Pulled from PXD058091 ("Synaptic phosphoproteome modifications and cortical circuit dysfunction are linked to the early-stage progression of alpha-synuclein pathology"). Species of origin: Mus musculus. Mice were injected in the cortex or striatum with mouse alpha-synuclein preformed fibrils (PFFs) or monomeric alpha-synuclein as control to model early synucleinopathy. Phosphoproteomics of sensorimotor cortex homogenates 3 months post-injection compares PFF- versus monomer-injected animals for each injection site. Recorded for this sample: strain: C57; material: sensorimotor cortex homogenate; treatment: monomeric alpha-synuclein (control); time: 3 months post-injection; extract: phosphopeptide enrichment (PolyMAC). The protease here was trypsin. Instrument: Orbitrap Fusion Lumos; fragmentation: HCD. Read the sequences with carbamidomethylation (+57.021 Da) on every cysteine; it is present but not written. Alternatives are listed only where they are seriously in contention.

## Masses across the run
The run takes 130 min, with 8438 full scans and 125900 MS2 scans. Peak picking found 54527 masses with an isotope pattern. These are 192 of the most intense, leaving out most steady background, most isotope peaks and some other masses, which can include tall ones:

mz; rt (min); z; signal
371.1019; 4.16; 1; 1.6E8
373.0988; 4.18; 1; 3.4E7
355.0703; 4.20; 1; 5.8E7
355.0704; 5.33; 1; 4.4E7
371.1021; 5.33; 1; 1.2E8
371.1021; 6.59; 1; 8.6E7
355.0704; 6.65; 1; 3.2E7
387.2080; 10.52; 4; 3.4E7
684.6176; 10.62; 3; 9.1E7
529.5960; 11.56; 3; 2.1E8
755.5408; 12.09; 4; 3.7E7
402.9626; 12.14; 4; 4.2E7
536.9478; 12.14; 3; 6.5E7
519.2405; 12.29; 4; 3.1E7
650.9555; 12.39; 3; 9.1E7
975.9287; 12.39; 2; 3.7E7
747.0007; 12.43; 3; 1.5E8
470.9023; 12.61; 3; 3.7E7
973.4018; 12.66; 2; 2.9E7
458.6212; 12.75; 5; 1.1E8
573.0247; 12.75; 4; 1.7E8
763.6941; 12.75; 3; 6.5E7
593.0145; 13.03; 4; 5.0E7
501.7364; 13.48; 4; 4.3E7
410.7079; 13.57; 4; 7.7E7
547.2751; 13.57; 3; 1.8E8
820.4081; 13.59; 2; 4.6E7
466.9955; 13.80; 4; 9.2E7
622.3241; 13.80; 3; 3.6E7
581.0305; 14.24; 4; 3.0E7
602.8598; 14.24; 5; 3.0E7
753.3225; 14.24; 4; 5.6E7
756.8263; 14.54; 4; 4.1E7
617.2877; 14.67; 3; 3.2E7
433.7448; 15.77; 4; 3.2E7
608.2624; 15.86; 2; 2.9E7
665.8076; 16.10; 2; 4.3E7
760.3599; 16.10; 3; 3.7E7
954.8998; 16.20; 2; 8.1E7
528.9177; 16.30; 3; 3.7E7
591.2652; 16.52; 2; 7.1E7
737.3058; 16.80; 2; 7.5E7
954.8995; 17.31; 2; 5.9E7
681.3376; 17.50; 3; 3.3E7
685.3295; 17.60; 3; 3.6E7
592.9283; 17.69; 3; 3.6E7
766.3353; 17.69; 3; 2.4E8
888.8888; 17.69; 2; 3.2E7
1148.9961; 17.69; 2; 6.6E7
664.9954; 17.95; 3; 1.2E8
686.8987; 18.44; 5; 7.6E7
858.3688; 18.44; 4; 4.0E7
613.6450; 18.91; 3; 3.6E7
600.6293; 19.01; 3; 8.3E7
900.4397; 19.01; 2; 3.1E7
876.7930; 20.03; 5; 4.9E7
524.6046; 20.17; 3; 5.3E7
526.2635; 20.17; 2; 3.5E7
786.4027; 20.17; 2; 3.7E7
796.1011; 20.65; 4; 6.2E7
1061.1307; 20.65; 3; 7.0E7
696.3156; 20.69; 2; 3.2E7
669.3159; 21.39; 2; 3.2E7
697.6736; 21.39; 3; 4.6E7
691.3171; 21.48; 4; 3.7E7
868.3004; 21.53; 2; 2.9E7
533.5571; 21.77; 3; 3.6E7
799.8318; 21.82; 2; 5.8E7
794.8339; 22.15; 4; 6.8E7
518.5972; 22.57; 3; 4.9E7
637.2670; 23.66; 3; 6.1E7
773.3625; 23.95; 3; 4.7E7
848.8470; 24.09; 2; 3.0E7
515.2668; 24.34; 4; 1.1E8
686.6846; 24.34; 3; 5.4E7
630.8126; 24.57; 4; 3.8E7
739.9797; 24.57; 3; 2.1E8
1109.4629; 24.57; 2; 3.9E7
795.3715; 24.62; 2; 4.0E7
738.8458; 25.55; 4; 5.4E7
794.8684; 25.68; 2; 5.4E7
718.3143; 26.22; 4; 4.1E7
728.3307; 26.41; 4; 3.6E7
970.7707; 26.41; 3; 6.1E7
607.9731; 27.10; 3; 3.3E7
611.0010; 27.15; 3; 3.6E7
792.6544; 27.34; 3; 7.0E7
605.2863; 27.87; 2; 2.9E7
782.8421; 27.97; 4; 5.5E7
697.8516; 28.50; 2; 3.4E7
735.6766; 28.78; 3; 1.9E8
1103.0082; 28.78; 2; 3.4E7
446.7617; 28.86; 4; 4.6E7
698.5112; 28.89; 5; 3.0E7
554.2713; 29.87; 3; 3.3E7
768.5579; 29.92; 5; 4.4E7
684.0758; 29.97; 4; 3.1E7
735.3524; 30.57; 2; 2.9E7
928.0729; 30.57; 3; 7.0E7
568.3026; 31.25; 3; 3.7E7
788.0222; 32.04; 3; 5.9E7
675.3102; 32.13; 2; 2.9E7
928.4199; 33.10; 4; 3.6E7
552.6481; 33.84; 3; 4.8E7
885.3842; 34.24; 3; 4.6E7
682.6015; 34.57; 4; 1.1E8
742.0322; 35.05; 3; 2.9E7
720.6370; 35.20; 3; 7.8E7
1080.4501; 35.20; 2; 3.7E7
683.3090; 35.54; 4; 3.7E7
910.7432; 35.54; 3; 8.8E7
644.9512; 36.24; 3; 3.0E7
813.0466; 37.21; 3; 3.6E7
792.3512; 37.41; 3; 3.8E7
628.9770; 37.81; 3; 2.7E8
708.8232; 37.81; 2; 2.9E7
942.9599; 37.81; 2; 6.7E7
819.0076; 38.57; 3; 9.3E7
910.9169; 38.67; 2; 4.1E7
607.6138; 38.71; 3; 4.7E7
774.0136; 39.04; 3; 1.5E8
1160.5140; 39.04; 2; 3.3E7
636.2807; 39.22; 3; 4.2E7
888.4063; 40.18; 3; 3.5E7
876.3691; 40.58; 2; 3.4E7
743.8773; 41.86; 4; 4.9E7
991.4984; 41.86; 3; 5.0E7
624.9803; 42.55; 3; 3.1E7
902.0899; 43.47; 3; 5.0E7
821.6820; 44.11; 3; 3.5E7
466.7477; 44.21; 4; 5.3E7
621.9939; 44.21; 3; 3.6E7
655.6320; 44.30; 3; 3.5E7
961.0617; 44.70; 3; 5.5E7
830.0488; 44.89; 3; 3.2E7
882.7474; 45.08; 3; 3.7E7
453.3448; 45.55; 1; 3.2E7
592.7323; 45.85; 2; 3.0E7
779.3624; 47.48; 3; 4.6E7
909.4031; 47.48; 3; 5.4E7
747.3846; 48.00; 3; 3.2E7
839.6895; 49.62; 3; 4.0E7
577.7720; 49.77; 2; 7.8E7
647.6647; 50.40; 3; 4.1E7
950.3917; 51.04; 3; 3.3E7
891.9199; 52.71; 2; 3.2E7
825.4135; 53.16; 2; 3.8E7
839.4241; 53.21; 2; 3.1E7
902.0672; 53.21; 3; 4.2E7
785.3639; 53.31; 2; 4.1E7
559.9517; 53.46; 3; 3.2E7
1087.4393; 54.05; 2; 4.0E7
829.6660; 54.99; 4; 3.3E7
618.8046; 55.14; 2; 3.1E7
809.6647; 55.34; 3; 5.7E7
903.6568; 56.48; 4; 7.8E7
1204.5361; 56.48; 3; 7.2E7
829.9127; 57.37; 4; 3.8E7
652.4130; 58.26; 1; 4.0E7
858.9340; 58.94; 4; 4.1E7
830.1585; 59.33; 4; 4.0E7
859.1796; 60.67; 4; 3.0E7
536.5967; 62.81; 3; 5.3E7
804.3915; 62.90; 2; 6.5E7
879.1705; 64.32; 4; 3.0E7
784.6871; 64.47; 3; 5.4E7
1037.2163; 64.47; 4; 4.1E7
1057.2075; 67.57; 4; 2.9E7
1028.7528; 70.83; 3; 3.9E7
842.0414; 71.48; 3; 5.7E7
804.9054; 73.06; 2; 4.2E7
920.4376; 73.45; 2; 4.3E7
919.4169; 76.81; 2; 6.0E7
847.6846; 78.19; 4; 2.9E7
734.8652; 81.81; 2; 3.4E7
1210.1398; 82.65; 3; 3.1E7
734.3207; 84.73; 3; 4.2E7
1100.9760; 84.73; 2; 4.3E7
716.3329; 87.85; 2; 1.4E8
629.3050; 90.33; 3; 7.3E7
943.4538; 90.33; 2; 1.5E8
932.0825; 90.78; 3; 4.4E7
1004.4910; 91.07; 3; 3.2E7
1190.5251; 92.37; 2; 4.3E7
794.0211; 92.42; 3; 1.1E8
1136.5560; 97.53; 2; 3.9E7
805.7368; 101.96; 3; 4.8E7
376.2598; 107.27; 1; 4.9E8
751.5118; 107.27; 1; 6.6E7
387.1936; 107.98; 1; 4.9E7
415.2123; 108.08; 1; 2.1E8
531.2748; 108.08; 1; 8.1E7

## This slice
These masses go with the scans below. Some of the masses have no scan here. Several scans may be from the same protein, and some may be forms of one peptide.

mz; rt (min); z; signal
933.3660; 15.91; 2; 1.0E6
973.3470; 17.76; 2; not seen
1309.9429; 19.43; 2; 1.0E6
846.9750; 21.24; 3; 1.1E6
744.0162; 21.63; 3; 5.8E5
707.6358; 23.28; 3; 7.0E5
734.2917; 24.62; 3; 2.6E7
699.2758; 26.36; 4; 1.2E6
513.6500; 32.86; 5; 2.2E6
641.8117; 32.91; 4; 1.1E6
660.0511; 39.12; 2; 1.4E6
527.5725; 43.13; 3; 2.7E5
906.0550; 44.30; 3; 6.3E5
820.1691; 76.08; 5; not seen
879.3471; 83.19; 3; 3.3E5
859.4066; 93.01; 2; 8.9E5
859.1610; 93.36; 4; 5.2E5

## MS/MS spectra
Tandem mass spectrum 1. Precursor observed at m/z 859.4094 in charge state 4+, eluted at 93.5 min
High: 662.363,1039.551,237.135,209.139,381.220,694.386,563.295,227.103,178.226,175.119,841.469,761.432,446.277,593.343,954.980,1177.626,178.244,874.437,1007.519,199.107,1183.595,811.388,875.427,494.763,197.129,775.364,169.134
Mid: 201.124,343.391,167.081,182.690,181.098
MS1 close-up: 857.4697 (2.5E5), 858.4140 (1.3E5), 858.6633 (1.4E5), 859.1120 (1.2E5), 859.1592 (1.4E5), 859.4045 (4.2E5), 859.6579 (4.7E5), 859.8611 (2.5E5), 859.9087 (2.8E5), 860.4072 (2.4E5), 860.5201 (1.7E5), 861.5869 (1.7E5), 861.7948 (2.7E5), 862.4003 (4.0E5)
Peaks accounted for: 175.119 is y1 | 446.277 is y4 | 593.343 is y5 | 694.386 is y6 | 841.469 is y7 | 1039.551 is y9 | 237.135 is b2 | 563.295 is b6 | 662.363 is b7 | 761.432 is b8 | 381.220 is b8 2+ | 494.763 is b11-H3PO4 2+ | 209.139 is a2 | 169.134 is int. VP-CO | 181.098 is int. PT-H2O | 197.129 is int. VP | 199.107 is int. PT | 201.124 is int. LS
Rank 1: HVPASAVVS[Phospho]SAMNSAPVLGTS[Phospho]PSSPTFTFALSR isolated at M+1
Assignment confidence: very weak
Other possibilities: HVPASAVVS[Phospho]SAMNSAPVLGTSPSS[Phospho]PTFTFALSR isolated at M+1, very weak; HVPASAVVSS[Phospho]AMNSAPVLGTS[Phospho]PSSPTFTFALSR isolated at M+1, very weak; HVPASAVVSS[Phospho]AMNSAPVLGTSPSS[Phospho]PTFTFALSR isolated at M+1, very weak
These differ only in where the modification sits.
Protein: Rho GTPase-activating protein 23 (Arhgap23, Q69ZH9), if the peptide is right

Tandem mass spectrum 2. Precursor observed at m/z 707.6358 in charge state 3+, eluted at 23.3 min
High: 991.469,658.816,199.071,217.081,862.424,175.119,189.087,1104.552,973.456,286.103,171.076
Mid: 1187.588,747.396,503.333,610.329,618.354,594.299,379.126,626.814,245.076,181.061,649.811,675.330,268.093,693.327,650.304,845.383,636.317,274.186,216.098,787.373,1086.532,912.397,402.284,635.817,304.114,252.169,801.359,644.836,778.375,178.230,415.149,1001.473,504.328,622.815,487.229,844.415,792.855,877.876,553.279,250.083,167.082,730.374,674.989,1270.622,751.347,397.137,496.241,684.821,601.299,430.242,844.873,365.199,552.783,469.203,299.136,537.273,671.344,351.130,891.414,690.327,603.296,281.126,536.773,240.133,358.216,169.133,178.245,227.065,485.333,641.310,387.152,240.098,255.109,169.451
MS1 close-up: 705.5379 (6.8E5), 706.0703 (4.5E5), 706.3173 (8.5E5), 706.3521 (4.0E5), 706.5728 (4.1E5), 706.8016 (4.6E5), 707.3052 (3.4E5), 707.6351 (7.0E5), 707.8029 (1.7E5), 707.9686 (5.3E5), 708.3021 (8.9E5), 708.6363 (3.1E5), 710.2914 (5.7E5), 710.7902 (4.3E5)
Peaks accounted for: 175.119 is y1 | 274.186 is y2 | 402.284 is y3 | 503.333 is y4 | 252.169 is y4 2+ | 618.354 is y5 | 747.396 is y6 | 862.424 is y7 | 991.469 is y8 | 496.241 is y8 2+ | 1104.552 is y9 | 552.783 is y9 2+ | 801.359 is y13 2+ | 844.873 is y14 2+ | 217.081 is b2 | 304.114 is b3 | 730.374 is y6-NH3 | 365.199 is y6-H2O 2+ | 844.415 is y7-H2O | 973.456 is y8-H2O | 487.229 is y8-H2O 2+ | 1086.532 is y9-H2O | 1187.588 is y10-H3PO4 | 594.299 is y10-H3PO4 2+ | 792.855 is y13-NH3 2+ | 199.071 is b2-H2O | 286.103 is b3-H2O | 415.149 is b4-H2O | 189.087 is a2 | 216.098 is int. TN | 227.065 is int. ED-H2O | 245.076 is int. ED
Rank 1: ESSESTNTT[Phospho]IEDEDTKVR
Assignment confidence: moderate
Other possibilities: ESSEST[Phospho]NTTIEDEDTKVR, very weak; ESSESTNT[Phospho]TIEDEDTKVR, very weak
These differ only in where the modification sits.
Protein: Calcium/calmodulin-dependent protein kinase type II subunit alpha (Camk2a, P11798)

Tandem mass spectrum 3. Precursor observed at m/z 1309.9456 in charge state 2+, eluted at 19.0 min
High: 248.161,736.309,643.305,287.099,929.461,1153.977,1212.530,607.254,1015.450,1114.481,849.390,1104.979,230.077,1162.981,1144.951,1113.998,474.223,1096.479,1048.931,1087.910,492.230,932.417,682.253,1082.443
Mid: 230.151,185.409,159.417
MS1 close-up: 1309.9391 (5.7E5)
Peaks accounted for: 248.161 is y2 | 492.230 is y4 | 607.254 is y5 | 736.309 is y6 | 849.390 is y7 | 230.077 is b2 | 287.099 is b3 | 643.305 is b6 | 230.151 is y2-H2O | 474.223 is y4-H2O | 932.417 is y8-H3PO4
Rank 1: NDGVKES[Phospho]S[Phospho]ES[Phospho]TNTT[Phospho]IEDEDTK
Assignment confidence: very weak
Other possibilities: NDGVKES[Phospho]S[Phospho]ES[Phospho]T[Phospho]NTTIEDEDTK, very weak; NDGVKESS[Phospho]ES[Phospho]T[Phospho]NTT[Phospho]IEDEDTK, very weak; NDGVKES[Phospho]S[Phospho]EST[Phospho]NTT[Phospho]IEDEDTK, very weak
These differ only in where the modification sits.
Protein: Calcium/calmodulin-dependent protein kinase type II subunit alpha (Camk2a, P11798), if the peptide is right

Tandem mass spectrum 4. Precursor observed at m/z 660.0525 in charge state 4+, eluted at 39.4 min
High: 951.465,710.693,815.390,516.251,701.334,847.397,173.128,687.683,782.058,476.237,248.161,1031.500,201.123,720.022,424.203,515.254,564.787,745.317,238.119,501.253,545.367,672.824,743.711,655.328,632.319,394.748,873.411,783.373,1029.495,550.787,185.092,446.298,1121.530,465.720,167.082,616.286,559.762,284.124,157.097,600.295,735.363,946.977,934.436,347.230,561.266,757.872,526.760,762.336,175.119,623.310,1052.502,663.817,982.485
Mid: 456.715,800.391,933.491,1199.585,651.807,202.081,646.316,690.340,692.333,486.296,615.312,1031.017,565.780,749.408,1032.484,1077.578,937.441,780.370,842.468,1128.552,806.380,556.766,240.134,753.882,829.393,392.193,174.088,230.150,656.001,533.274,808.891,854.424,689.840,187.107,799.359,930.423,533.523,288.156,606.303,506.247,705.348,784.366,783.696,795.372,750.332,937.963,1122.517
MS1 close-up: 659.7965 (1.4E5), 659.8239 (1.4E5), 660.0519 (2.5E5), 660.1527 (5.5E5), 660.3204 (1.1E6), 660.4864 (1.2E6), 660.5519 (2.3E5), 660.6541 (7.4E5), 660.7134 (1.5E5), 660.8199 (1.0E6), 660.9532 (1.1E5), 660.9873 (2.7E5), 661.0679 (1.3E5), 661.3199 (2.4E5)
Peaks accounted for: 175.119 is y1 | 646.316 is y5 | 783.373 is y6 | 392.193 is y6 2+ | 854.424 is y7 | 951.465 is y8 | 476.237 is y8 2+ | 1052.502 is y9 | 526.760 is y9 2+ | 1199.585 is y10 | 600.295 is y10 2+ | 202.081 is b2 | 750.332 is b20 3+ | 934.436 is y8-NH3 | 174.088 is a2
Rank 1: NSSPRS[Phospho]PTNSSEIFTPAHEENVR isolated at M+1
Assignment confidence: very weak
Other possibilities: NSS[Phospho]PRSPTNSSEIFTPAHEENVR isolated at M+1, very weak; NSSPRSPTNS[Phospho]SEIFTPAHEENVR isolated at M+1, very weak; NSSPRSPTNSS[Phospho]EIFTPAHEENVR isolated at M+1, very weak
These differ only in where the modification sits.
Protein: Mapk-regulated corepressor-interacting protein 1 (Mcrip1, Q3UGS4), if the peptide is right

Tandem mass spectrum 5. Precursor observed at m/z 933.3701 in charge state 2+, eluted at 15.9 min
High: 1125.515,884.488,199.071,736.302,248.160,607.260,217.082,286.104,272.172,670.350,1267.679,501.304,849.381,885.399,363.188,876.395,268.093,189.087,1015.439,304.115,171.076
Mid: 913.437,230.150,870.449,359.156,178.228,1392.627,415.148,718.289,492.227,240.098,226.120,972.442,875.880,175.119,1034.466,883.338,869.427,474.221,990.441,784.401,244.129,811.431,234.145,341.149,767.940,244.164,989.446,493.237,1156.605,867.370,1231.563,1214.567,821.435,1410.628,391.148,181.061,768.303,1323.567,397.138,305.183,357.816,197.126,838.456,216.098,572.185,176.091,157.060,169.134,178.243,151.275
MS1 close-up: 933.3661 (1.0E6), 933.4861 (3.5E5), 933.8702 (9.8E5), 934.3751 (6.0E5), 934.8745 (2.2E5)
Peaks accounted for: 248.160 is y2 | 363.188 is y3 | 492.227 is y4 | 607.260 is y5 | 736.302 is y6 | 849.381 is y7 | 217.082 is b2 | 304.115 is b3 | 230.150 is y2-H2O | 474.221 is y4-H2O | 718.289 is y6-H2O | 1034.466 is y9-NH3 | 199.071 is b2-H2O | 286.104 is b3-H2O | 415.148 is b4-H2O | 189.087 is a2 | 391.148 is int. SSES
Rank 1: ESSEST[Phospho]NTTIEDEDTK
Assignment confidence: very weak
Other possibilities: ESSES[Phospho]TNTTIEDEDTK, very weak; ESSESTNT[Phospho]TIEDEDTK, very weak
These differ only in where the modification sits.
Protein: Calcium/calmodulin-dependent protein kinase type II subunit alpha (Camk2a, P11798)

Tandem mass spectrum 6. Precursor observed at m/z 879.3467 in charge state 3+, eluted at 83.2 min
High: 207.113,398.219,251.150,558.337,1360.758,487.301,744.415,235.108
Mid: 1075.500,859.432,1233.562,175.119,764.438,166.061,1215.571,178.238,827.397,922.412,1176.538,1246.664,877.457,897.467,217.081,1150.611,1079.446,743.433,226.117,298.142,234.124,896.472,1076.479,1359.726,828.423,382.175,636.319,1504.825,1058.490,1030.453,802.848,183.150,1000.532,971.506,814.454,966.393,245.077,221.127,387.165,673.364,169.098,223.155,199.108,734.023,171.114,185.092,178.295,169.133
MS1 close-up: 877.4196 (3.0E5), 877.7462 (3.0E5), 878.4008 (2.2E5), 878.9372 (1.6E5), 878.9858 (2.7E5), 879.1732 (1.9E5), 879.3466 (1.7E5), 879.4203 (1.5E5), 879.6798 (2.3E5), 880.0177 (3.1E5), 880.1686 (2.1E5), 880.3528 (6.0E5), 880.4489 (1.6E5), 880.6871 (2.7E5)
Peaks accounted for: 175.119 is y1 | 487.301 is y4 | 558.337 is y5 | 673.364 is y6 | 859.432 is y8 | 1075.500 is y10 | 1176.538 is y11 | 1233.562 is y12 | 235.108 is b2 | 382.175 is b3 | 1058.490 is y10-NH3 | 1215.571 is y12-H2O | 207.113 is a2
Rank 1: SFFTDGS[Phospho]LDS[Phospho]WGTSEDADAPSKR
Assignment confidence: very weak
Other possibilities: SFFT[Phospho]DGS[Phospho]LDSWGTSEDADAPSKR, very weak; SFFT[Phospho]DGSLDS[Phospho]WGTSEDADAPSKR, very weak
These differ only in where the modification sits.
Protein: Rho GTPase-activating protein 23 (Arhgap23, Q69ZH9)

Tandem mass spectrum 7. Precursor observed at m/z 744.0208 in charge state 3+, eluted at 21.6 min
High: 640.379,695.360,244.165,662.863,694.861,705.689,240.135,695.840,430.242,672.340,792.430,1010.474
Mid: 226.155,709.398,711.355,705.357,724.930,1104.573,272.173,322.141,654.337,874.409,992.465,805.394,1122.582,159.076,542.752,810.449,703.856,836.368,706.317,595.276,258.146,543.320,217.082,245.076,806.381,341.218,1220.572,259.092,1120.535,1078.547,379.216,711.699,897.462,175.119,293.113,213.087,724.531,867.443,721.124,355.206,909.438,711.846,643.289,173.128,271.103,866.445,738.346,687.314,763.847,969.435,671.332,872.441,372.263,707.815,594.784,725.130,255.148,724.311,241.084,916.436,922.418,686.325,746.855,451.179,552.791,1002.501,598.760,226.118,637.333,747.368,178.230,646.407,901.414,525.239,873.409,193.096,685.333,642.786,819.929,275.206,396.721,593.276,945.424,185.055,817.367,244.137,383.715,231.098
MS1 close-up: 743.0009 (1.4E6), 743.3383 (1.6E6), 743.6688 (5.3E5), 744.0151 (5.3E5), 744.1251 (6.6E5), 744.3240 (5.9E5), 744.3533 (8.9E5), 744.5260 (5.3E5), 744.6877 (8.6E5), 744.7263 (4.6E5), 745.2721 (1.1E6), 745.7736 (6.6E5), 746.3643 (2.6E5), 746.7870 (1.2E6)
Peaks accounted for: 175.119 is y1 | 272.173 is y2 | 430.242 is y4 | 543.320 is y5 | 640.379 is y6 | 1220.572 is y11 | 159.076 is b2 | 322.141 is b3 | 451.179 is b4 | 1010.474 is b9 | 255.148 is y2-NH3 | 355.206 is y3-H2O | 709.398 is y7-H3PO4 | 810.449 is y8-H3PO4 | 1122.582 is y11-H3PO4 | 992.465 is b9-H2O | 746.855 is b14-H3PO4 2+ | 711.355 is p-H3PO4 3+ | 738.346 is p-NH3 3+
Rank 1: TGYETSKKDPSQTS[Phospho]PLGTPR
Assignment confidence: very strong
Protein: Pleckstrin homology domain-containing family A member 6 (Plekha6, Q7TQG1)

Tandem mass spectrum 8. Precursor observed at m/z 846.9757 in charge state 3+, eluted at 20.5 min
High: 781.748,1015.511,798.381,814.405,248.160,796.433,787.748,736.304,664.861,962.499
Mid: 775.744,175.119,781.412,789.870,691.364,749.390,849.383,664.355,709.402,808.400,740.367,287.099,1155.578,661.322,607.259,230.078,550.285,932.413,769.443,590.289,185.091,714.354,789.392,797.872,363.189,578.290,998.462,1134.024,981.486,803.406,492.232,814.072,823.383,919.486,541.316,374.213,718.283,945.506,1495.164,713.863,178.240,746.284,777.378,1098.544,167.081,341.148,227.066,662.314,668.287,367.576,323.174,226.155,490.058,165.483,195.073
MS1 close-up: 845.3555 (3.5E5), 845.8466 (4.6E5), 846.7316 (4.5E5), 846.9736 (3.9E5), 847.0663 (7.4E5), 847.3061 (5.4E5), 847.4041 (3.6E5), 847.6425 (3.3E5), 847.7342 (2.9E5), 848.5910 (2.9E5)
Peaks accounted for: 248.160 is y2 | 363.189 is y3 | 492.232 is y4 | 607.259 is y5 | 736.304 is y6 | 849.383 is y7 | 230.078 is b2 | 287.099 is b3 | 718.283 is y6-H2O | 932.413 is y8-H3PO4
Rank 1: NDGVKES[Phospho]SES[Phospho]TNTT[Phospho]IEDEDTK
Assignment confidence: very weak
Other possibilities: NDGVKES[Phospho]S[Phospho]ESTNTT[Phospho]IEDEDTK, very weak; NDGVKESS[Phospho]ES[Phospho]TNTT[Phospho]IEDEDTK, very weak; NDGVKES[Phospho]SEST[Phospho]NTT[Phospho]IEDEDTK, very weak
These differ only in where the modification sits.
Protein: Calcium/calmodulin-dependent protein kinase type II subunit alpha (Camk2a, P11798), if the peptide is right

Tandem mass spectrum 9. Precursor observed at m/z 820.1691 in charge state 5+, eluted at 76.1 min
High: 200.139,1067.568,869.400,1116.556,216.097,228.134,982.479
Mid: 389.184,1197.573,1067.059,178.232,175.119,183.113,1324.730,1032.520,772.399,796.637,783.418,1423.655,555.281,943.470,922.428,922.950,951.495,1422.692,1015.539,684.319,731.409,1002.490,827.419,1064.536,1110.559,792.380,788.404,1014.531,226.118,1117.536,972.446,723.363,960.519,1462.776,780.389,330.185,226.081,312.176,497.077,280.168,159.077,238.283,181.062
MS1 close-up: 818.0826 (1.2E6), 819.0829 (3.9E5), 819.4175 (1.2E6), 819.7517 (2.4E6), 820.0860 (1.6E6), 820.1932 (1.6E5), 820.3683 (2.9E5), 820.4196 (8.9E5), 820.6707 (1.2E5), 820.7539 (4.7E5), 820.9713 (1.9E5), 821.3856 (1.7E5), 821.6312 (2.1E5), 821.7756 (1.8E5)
Peaks accounted for: 175.119 is y1 | 312.176 is y2 | 555.281 is y4 | 684.319 is y5 | 869.400 is y7 | 982.479 is y8 | 1110.559 is y9 | 1197.573 is y10 | 159.077 is b2
Rank 1: SAS[Phospho]QDRLEDVTTHHPWPCSTSQDALSQLGQEGWHR
Assignment confidence: weak
Other possibilities: S[Phospho]ASQDRLEDVTTHHPWPCSTSQDALSQLGQEGWHR, very weak; SASQDRLEDVT[Phospho]THHPWPCSTSQDALSQLGQEGWHR, very weak; SASQDRLEDVTTHHPWPCS[Phospho]TSQDALSQLGQEGWHR, very weak
These differ only in where the modification sits.
Protein: Rho GTPase-activating protein 23 (Arhgap23, Q69ZH9), if the peptide is right

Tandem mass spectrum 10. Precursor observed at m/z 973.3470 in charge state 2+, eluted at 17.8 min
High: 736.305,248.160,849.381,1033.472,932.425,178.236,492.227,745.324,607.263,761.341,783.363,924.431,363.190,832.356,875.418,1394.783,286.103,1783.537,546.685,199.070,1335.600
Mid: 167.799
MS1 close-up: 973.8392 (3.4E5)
Peaks accounted for: 248.160 is y2 | 363.190 is y3 | 492.227 is y4 | 607.263 is y5 | 736.305 is y6 | 849.381 is y7 | 832.356 is y7-NH3 | 932.425 is y8-H3PO4 | 1033.472 is y9-H3PO4 | 1335.600 is y12-H3PO4 | 199.070 is b2-H3PO4 | 286.103 is b3-H3PO4
Rank 1: ES[Phospho]SESTNTT[Phospho]IEDEDTK
Assignment confidence: weak
Other possibilities: ESS[Phospho]ESTNTT[Phospho]IEDEDTK, very weak; ES[Phospho]SESTNT[Phospho]TIEDEDTK, very weak
These differ only in where the modification sits.
Protein: Calcium/calmodulin-dependent protein kinase type II subunit alpha (Camk2a, P11798)

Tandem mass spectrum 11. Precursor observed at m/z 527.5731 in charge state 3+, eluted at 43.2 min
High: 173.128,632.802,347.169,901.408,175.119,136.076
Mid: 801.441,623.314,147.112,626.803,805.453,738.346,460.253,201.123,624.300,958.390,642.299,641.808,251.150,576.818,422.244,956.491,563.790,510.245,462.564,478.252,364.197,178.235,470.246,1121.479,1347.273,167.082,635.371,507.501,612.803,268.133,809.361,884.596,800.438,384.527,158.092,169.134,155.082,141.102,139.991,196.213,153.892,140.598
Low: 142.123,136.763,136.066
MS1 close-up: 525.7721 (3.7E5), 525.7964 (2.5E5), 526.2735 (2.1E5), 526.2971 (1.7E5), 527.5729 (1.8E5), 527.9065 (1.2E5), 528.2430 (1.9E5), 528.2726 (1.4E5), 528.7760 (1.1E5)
Peaks accounted for: 175.119 is y1 | 347.169 is y3 | 460.253 is y4 | 623.314 is y5 | 738.346 is y6 | 901.408 is y7 | 563.790 is y9 2+ | 201.123 is b2 | 958.390 is b8 | 158.092 is y1-NH3 | 641.808 is y11-H3PO4 2+ | 173.128 is a2 | 136.076 is Imm-Y
Rank 1: SISS[Phospho]PKYDYLGDR
Assignment confidence: moderate
Other possibilities: SIS[Phospho]SPKYDYLGDR, very weak
These differ only in where the modification sits.
Protein: Pleckstrin homology domain-containing family A member 6 (Plekha6, Q7TQG1)

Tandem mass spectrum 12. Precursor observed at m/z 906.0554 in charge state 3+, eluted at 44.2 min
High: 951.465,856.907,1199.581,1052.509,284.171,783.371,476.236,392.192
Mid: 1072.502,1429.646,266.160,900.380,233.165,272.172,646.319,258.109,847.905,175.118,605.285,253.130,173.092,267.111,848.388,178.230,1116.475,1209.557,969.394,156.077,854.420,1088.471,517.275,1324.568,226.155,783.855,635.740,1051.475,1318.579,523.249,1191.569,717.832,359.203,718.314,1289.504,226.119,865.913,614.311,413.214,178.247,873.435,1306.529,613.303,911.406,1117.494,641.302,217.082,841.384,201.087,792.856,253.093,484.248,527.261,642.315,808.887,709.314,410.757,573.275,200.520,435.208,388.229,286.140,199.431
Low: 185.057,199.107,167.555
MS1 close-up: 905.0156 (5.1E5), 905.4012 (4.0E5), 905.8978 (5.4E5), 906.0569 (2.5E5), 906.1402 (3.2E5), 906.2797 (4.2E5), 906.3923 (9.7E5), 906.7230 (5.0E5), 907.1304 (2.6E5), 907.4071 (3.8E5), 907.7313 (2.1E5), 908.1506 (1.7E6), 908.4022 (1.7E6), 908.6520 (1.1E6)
Peaks accounted for: 175.118 is y1 | 388.229 is y3 | 517.275 is y4 | 646.319 is y5 | 783.371 is y6 | 392.192 is y6 2+ | 854.420 is y7 | 951.465 is y8 | 476.236 is y8 2+ | 1052.509 is y9 | 1199.581 is y10 | 856.907 is y15-NH3 2+ | 1117.494 is y19-NH3 2+ | 185.057 is b2-NH3 | 1306.529 is b12-H3PO4 | 900.380 is p-NH3 3+ | 199.107 is int. PT | 217.082 is int. SE | 267.111 is int. HE
Rank 1: NSS[Phospho]PRS[Phospho]PTNSSEIFTPAHEENVR
Assignment confidence: very weak
Other possibilities: NSS[Phospho]PRSPTNS[Phospho]SEIFTPAHEENVR, very weak; NSS[Phospho]PRSPTNSS[Phospho]EIFTPAHEENVR, very weak; NSSPRS[Phospho]PTNS[Phospho]SEIFTPAHEENVR, very weak
These differ only in where the modification sits.
Protein: Mapk-regulated corepressor-interacting protein 1 (Mcrip1, Q3UGS4), if the peptide is right

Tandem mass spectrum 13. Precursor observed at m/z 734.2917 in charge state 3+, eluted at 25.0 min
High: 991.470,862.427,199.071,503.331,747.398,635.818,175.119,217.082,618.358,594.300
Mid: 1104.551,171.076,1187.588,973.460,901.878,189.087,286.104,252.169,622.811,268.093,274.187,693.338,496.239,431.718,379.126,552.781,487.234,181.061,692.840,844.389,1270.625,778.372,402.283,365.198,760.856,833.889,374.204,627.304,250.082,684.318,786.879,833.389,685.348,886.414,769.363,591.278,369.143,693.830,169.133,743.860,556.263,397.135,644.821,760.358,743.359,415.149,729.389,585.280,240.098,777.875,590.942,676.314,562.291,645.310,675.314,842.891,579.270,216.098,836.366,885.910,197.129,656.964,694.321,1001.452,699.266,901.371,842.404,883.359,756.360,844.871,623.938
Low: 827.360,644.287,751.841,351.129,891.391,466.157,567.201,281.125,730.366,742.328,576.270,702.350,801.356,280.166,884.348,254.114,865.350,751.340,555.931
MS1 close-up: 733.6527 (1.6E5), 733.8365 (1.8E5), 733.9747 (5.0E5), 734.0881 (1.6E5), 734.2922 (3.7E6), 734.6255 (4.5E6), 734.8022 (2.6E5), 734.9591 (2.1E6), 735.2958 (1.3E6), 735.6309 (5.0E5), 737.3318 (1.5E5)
Peaks accounted for: 175.119 is y1 | 274.187 is y2 | 402.283 is y3 | 503.331 is y4 | 252.169 is y4 2+ | 618.358 is y5 | 747.398 is y6 | 374.204 is y6 2+ | 862.427 is y7 | 431.718 is y7 2+ | 991.470 is y8 | 496.239 is y8 2+ | 1104.551 is y9 | 552.781 is y9 2+ | 801.356 is y13 2+ | 844.871 is y14 2+ | 217.082 is b2 | 729.389 is y6-H2O | 730.366 is y6-NH3 | 365.198 is y6-H2O 2+ | 973.460 is y8-H2O | 487.234 is y8-H2O 2+ | 1187.588 is y10-H3PO4 | 594.300 is y10-H3PO4 2+ | 644.821 is y11-H3PO4 2+ | 836.366 is y14-NH3 2+ | 199.071 is b2-H2O | 286.104 is b3-H3PO4 | 415.149 is b4-H3PO4 | 189.087 is a2 | 216.098 is int. TN
Rank 1: ESS[Phospho]ESTNTT[Phospho]IEDEDTKVR
Assignment confidence: weak
Other possibilities: ES[Phospho]SESTNTT[Phospho]IEDEDTKVR, very weak; ESSES[Phospho]TNTT[Phospho]IEDEDTKVR, very weak
These differ only in where the modification sits.
Protein: Calcium/calmodulin-dependent protein kinase type II subunit alpha (Camk2a, P11798)

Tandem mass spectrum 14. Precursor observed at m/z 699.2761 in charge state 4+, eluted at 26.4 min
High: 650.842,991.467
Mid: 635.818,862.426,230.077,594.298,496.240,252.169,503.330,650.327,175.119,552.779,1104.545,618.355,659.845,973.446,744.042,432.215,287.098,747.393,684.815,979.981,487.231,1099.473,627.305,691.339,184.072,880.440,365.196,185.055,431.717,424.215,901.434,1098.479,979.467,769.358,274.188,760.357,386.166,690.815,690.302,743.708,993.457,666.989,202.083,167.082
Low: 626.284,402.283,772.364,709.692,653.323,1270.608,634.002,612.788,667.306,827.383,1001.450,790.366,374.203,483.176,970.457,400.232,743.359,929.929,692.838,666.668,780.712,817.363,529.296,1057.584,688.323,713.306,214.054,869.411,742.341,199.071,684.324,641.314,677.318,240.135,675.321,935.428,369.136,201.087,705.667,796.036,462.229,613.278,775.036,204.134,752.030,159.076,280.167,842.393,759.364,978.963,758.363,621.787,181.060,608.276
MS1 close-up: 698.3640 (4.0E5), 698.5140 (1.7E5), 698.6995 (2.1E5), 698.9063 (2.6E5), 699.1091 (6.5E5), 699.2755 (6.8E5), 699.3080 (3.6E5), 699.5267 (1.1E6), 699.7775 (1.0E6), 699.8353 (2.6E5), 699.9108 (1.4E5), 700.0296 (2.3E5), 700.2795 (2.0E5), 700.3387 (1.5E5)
Peaks accounted for: 175.119 is y1 | 274.188 is y2 | 402.283 is y3 | 503.330 is y4 | 252.169 is y4 2+ | 618.355 is y5 | 747.393 is y6 | 374.203 is y6 2+ | 862.426 is y7 | 431.717 is y7 2+ | 991.467 is y8 | 496.240 is y8 2+ | 1104.545 is y9 | 552.779 is y9 2+ | 230.077 is b2 | 287.098 is b3 | 386.166 is b4 | 817.363 is b8 | 365.196 is y6-H2O 2+ | 973.446 is y8-H2O | 487.231 is y8-H2O 2+ | 594.298 is y10-H3PO4 2+ | 369.136 is b4-NH3 | 626.284 is b6-NH3 | 713.306 is b7-NH3 | 202.083 is a2
Rank 1: NDGVKESSES[Phospho]TNT[Phospho]T[Phospho]IEDEDTKVR
Assignment confidence: very weak
Other possibilities: NDGVKESSES[Phospho]T[Phospho]NTT[Phospho]IEDEDTKVR, very weak; NDGVKESS[Phospho]ES[Phospho]TNTT[Phospho]IEDEDTKVR, very weak; NDGVKESSEST[Phospho]NT[Phospho]T[Phospho]IEDEDTKVR, very weak
These differ only in where the modification sits.
Protein: Calcium/calmodulin-dependent protein kinase type II subunit alpha (Camk2a, P11798), if the peptide is right

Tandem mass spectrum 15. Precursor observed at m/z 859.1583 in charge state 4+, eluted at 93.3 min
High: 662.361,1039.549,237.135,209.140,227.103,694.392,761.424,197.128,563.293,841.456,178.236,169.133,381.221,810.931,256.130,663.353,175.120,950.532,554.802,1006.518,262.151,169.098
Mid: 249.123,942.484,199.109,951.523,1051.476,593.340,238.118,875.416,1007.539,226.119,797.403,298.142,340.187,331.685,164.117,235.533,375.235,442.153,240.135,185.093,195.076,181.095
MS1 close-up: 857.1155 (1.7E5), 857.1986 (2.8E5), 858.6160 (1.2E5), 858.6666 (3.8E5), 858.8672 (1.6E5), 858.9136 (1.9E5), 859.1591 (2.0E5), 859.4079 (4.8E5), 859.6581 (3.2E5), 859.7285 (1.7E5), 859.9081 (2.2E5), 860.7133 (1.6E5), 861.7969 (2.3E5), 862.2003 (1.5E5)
Peaks accounted for: 175.120 is y1 | 262.151 is y2 | 375.235 is y3 | 593.340 is y5 | 694.392 is y6 | 841.456 is y7 | 1039.549 is y9 | 237.135 is b2 | 563.293 is b6 | 662.361 is b7 | 331.685 is b7 2+ | 761.424 is b8 | 381.221 is b8 2+ | 1006.518 is b11 | 209.140 is a2 | 169.098 is int. PA | 169.133 is int. VP-CO | 181.095 is int. PT-H2O | 185.093 is int. PS | 197.128 is int. VP | 199.109 is int. PT | 238.118 is int. PAS-H2O | 249.123 is int. TF | 256.130 is int. PAS
Rank 1: HVPASAVVSSAMNSAPVLGTS[Phospho]PSS[Phospho]PTFTFALSR
Assignment confidence: very weak
Other possibilities: HVPASAVVSSAMNS[Phospho]APVLGTSPSS[Phospho]PTFTFALSR, very weak; HVPASAVVSSAMNS[Phospho]APVLGTS[Phospho]PSSPTFTFALSR, very weak; HVPASAVVSSAMNSAPVLGT[Phospho]SPSS[Phospho]PTFTFALSR, very weak
These differ only in where the modification sits.
Protein: Rho GTPase-activating protein 23 (Arhgap23, Q69ZH9), if the peptide is right

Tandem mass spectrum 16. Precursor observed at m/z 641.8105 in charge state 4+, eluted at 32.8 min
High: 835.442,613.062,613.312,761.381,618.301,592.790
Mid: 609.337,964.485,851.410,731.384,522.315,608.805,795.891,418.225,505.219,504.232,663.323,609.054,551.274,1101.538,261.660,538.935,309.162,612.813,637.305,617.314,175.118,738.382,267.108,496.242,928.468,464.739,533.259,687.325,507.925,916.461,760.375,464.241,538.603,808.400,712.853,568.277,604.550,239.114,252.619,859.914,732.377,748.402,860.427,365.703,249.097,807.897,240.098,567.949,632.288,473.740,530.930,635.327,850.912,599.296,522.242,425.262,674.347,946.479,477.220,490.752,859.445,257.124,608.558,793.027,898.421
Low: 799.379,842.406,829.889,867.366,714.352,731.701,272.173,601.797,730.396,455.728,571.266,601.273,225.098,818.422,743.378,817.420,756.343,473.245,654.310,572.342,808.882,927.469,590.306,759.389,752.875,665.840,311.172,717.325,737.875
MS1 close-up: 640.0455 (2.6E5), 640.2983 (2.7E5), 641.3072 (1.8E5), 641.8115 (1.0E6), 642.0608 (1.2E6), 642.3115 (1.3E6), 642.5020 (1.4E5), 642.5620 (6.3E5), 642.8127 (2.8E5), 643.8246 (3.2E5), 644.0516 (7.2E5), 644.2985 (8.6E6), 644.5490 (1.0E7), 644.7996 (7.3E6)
Peaks accounted for: 175.118 is y1 | 425.262 is y3 | 522.315 is y4 | 261.660 is y4 2+ | 738.382 is y6 | 835.442 is y7 | 418.225 is y7 2+ | 964.485 is y8 | 1101.538 is y9 | 551.274 is y9 2+ | 663.323 is y11 2+ | 712.853 is y12 2+ | 761.381 is y13 2+ | 507.925 is y13 3+ | 257.124 is b2 | 522.242 is b4 | 635.327 is b5 | 748.402 is b6 | 818.422 is y7-NH3 | 946.479 is y8-H2O | 473.740 is y8-H2O 2+ | 654.310 is y11-H2O 2+ | 752.875 is y13-NH3 2+ | 795.891 is y14-H3PO4 2+ | 859.914 is y15-H3PO4 2+ | 916.461 is y16-H3PO4 2+ | 239.114 is b2-H2O | 240.098 is b2-NH3 | 504.232 is b4-H2O | 505.219 is b4-NH3 | 252.619 is b4-H2O 2+ | 618.301 is b5-NH3 | 309.162 is b5-H2O 2+ | 730.396 is b6-H2O | 731.384 is b6-NH3 | 365.703 is b6-H2O 2+ | 859.445 is b7-NH3 | 473.245 is b8-H3PO4 2+ | 617.314 is p-H3PO4 4+ | 637.305 is p-H2O 4+ | 225.098 is int. SH | 249.097 is int. HE-H2O | 267.108 is int. HE | 687.325 is int. PVSHHE
Rank 1: QQQHLLQS[Phospho]PVSHHEPESPHLR
Assignment confidence: very strong
Protein: Brefeldin A-inhibited guanine nucleotide-exchange protein 1 (Arfgef1, G3X9K3)

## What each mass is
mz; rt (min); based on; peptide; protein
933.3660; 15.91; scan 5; ESSEST[Phospho]NTTIEDEDTK (site uncertain); Camk2a
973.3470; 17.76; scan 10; ES[Phospho]SESTNTT[Phospho]IEDEDTK (site uncertain); Camk2a
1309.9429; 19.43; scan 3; NDGVKES[Phospho]S[Phospho]ES[Phospho]TNTT[Phospho]IEDEDTK (only a guess); Camk2a, if the peptide is right
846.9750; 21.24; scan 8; NDGVKES[Phospho]SES[Phospho]TNTT[Phospho]IEDEDTK (only a guess); Camk2a, if the peptide is right
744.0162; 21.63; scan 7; TGYETSKKDPSQTS[Phospho]PLGTPR; Plekha6
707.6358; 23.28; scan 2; ESSESTNTT[Phospho]IEDEDTKVR (site uncertain); Camk2a
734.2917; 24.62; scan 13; ESS[Phospho]ESTNTT[Phospho]IEDEDTKVR (site uncertain); Camk2a
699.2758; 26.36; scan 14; NDGVKESSES[Phospho]TNT[Phospho]T[Phospho]IEDEDTKVR (only a guess); Camk2a, if the peptide is right
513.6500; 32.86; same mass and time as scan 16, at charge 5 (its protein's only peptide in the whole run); QQQHLLQS[Phospho]PVSHHEPESPHLR; Arfgef1 (rests on one peptide)
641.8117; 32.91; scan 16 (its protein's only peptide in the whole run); QQQHLLQS[Phospho]PVSHHEPESPHLR; Arfgef1 (rests on one peptide)
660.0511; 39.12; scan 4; NSSPRS[Phospho]PTNSSEIFTPAHEENVR isolated at M+1 (only a guess); Mcrip1, if the peptide is right
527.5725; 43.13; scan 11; SISS[Phospho]PKYDYLGDR (site uncertain); Plekha6
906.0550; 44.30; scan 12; NSS[Phospho]PRS[Phospho]PTNSSEIFTPAHEENVR (only a guess); Mcrip1, if the peptide is right
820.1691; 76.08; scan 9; SAS[Phospho]QDRLEDVTTHHPWPCSTSQDALSQLGQEGWHR (only a guess); Arhgap23, if the peptide is right
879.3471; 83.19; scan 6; SFFTDGS[Phospho]LDS[Phospho]WGTSEDADAPSKR (site uncertain); Arhgap23
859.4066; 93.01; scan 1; HVPASAVVS[Phospho]SAMNSAPVLGTS[Phospho]PSSPTFTFALSR isolated at M+1 (only a guess); Arhgap23, if the peptide is right
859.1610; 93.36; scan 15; HVPASAVVSSAMNSAPVLGTS[Phospho]PSS[Phospho]PTFTFALSR (only a guess); Arhgap23, if the peptide is right

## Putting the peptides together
- Scans 2, 5, 10 and 13: 2 peptides of Calcium/calmodulin-dependent protein kinase type II subunit alpha (Camk2a, P11798). These scans cover residues 329-346 of its 478 residues. Scans 3, 8 and 14 may belong here too.
- Scans 7 and 11: 2 peptides of Pleckstrin homology domain-containing family A member 6 (Plekha6, Q7TQG1). These scans cover residues 503-515 and 851-870 of its 1173 residues.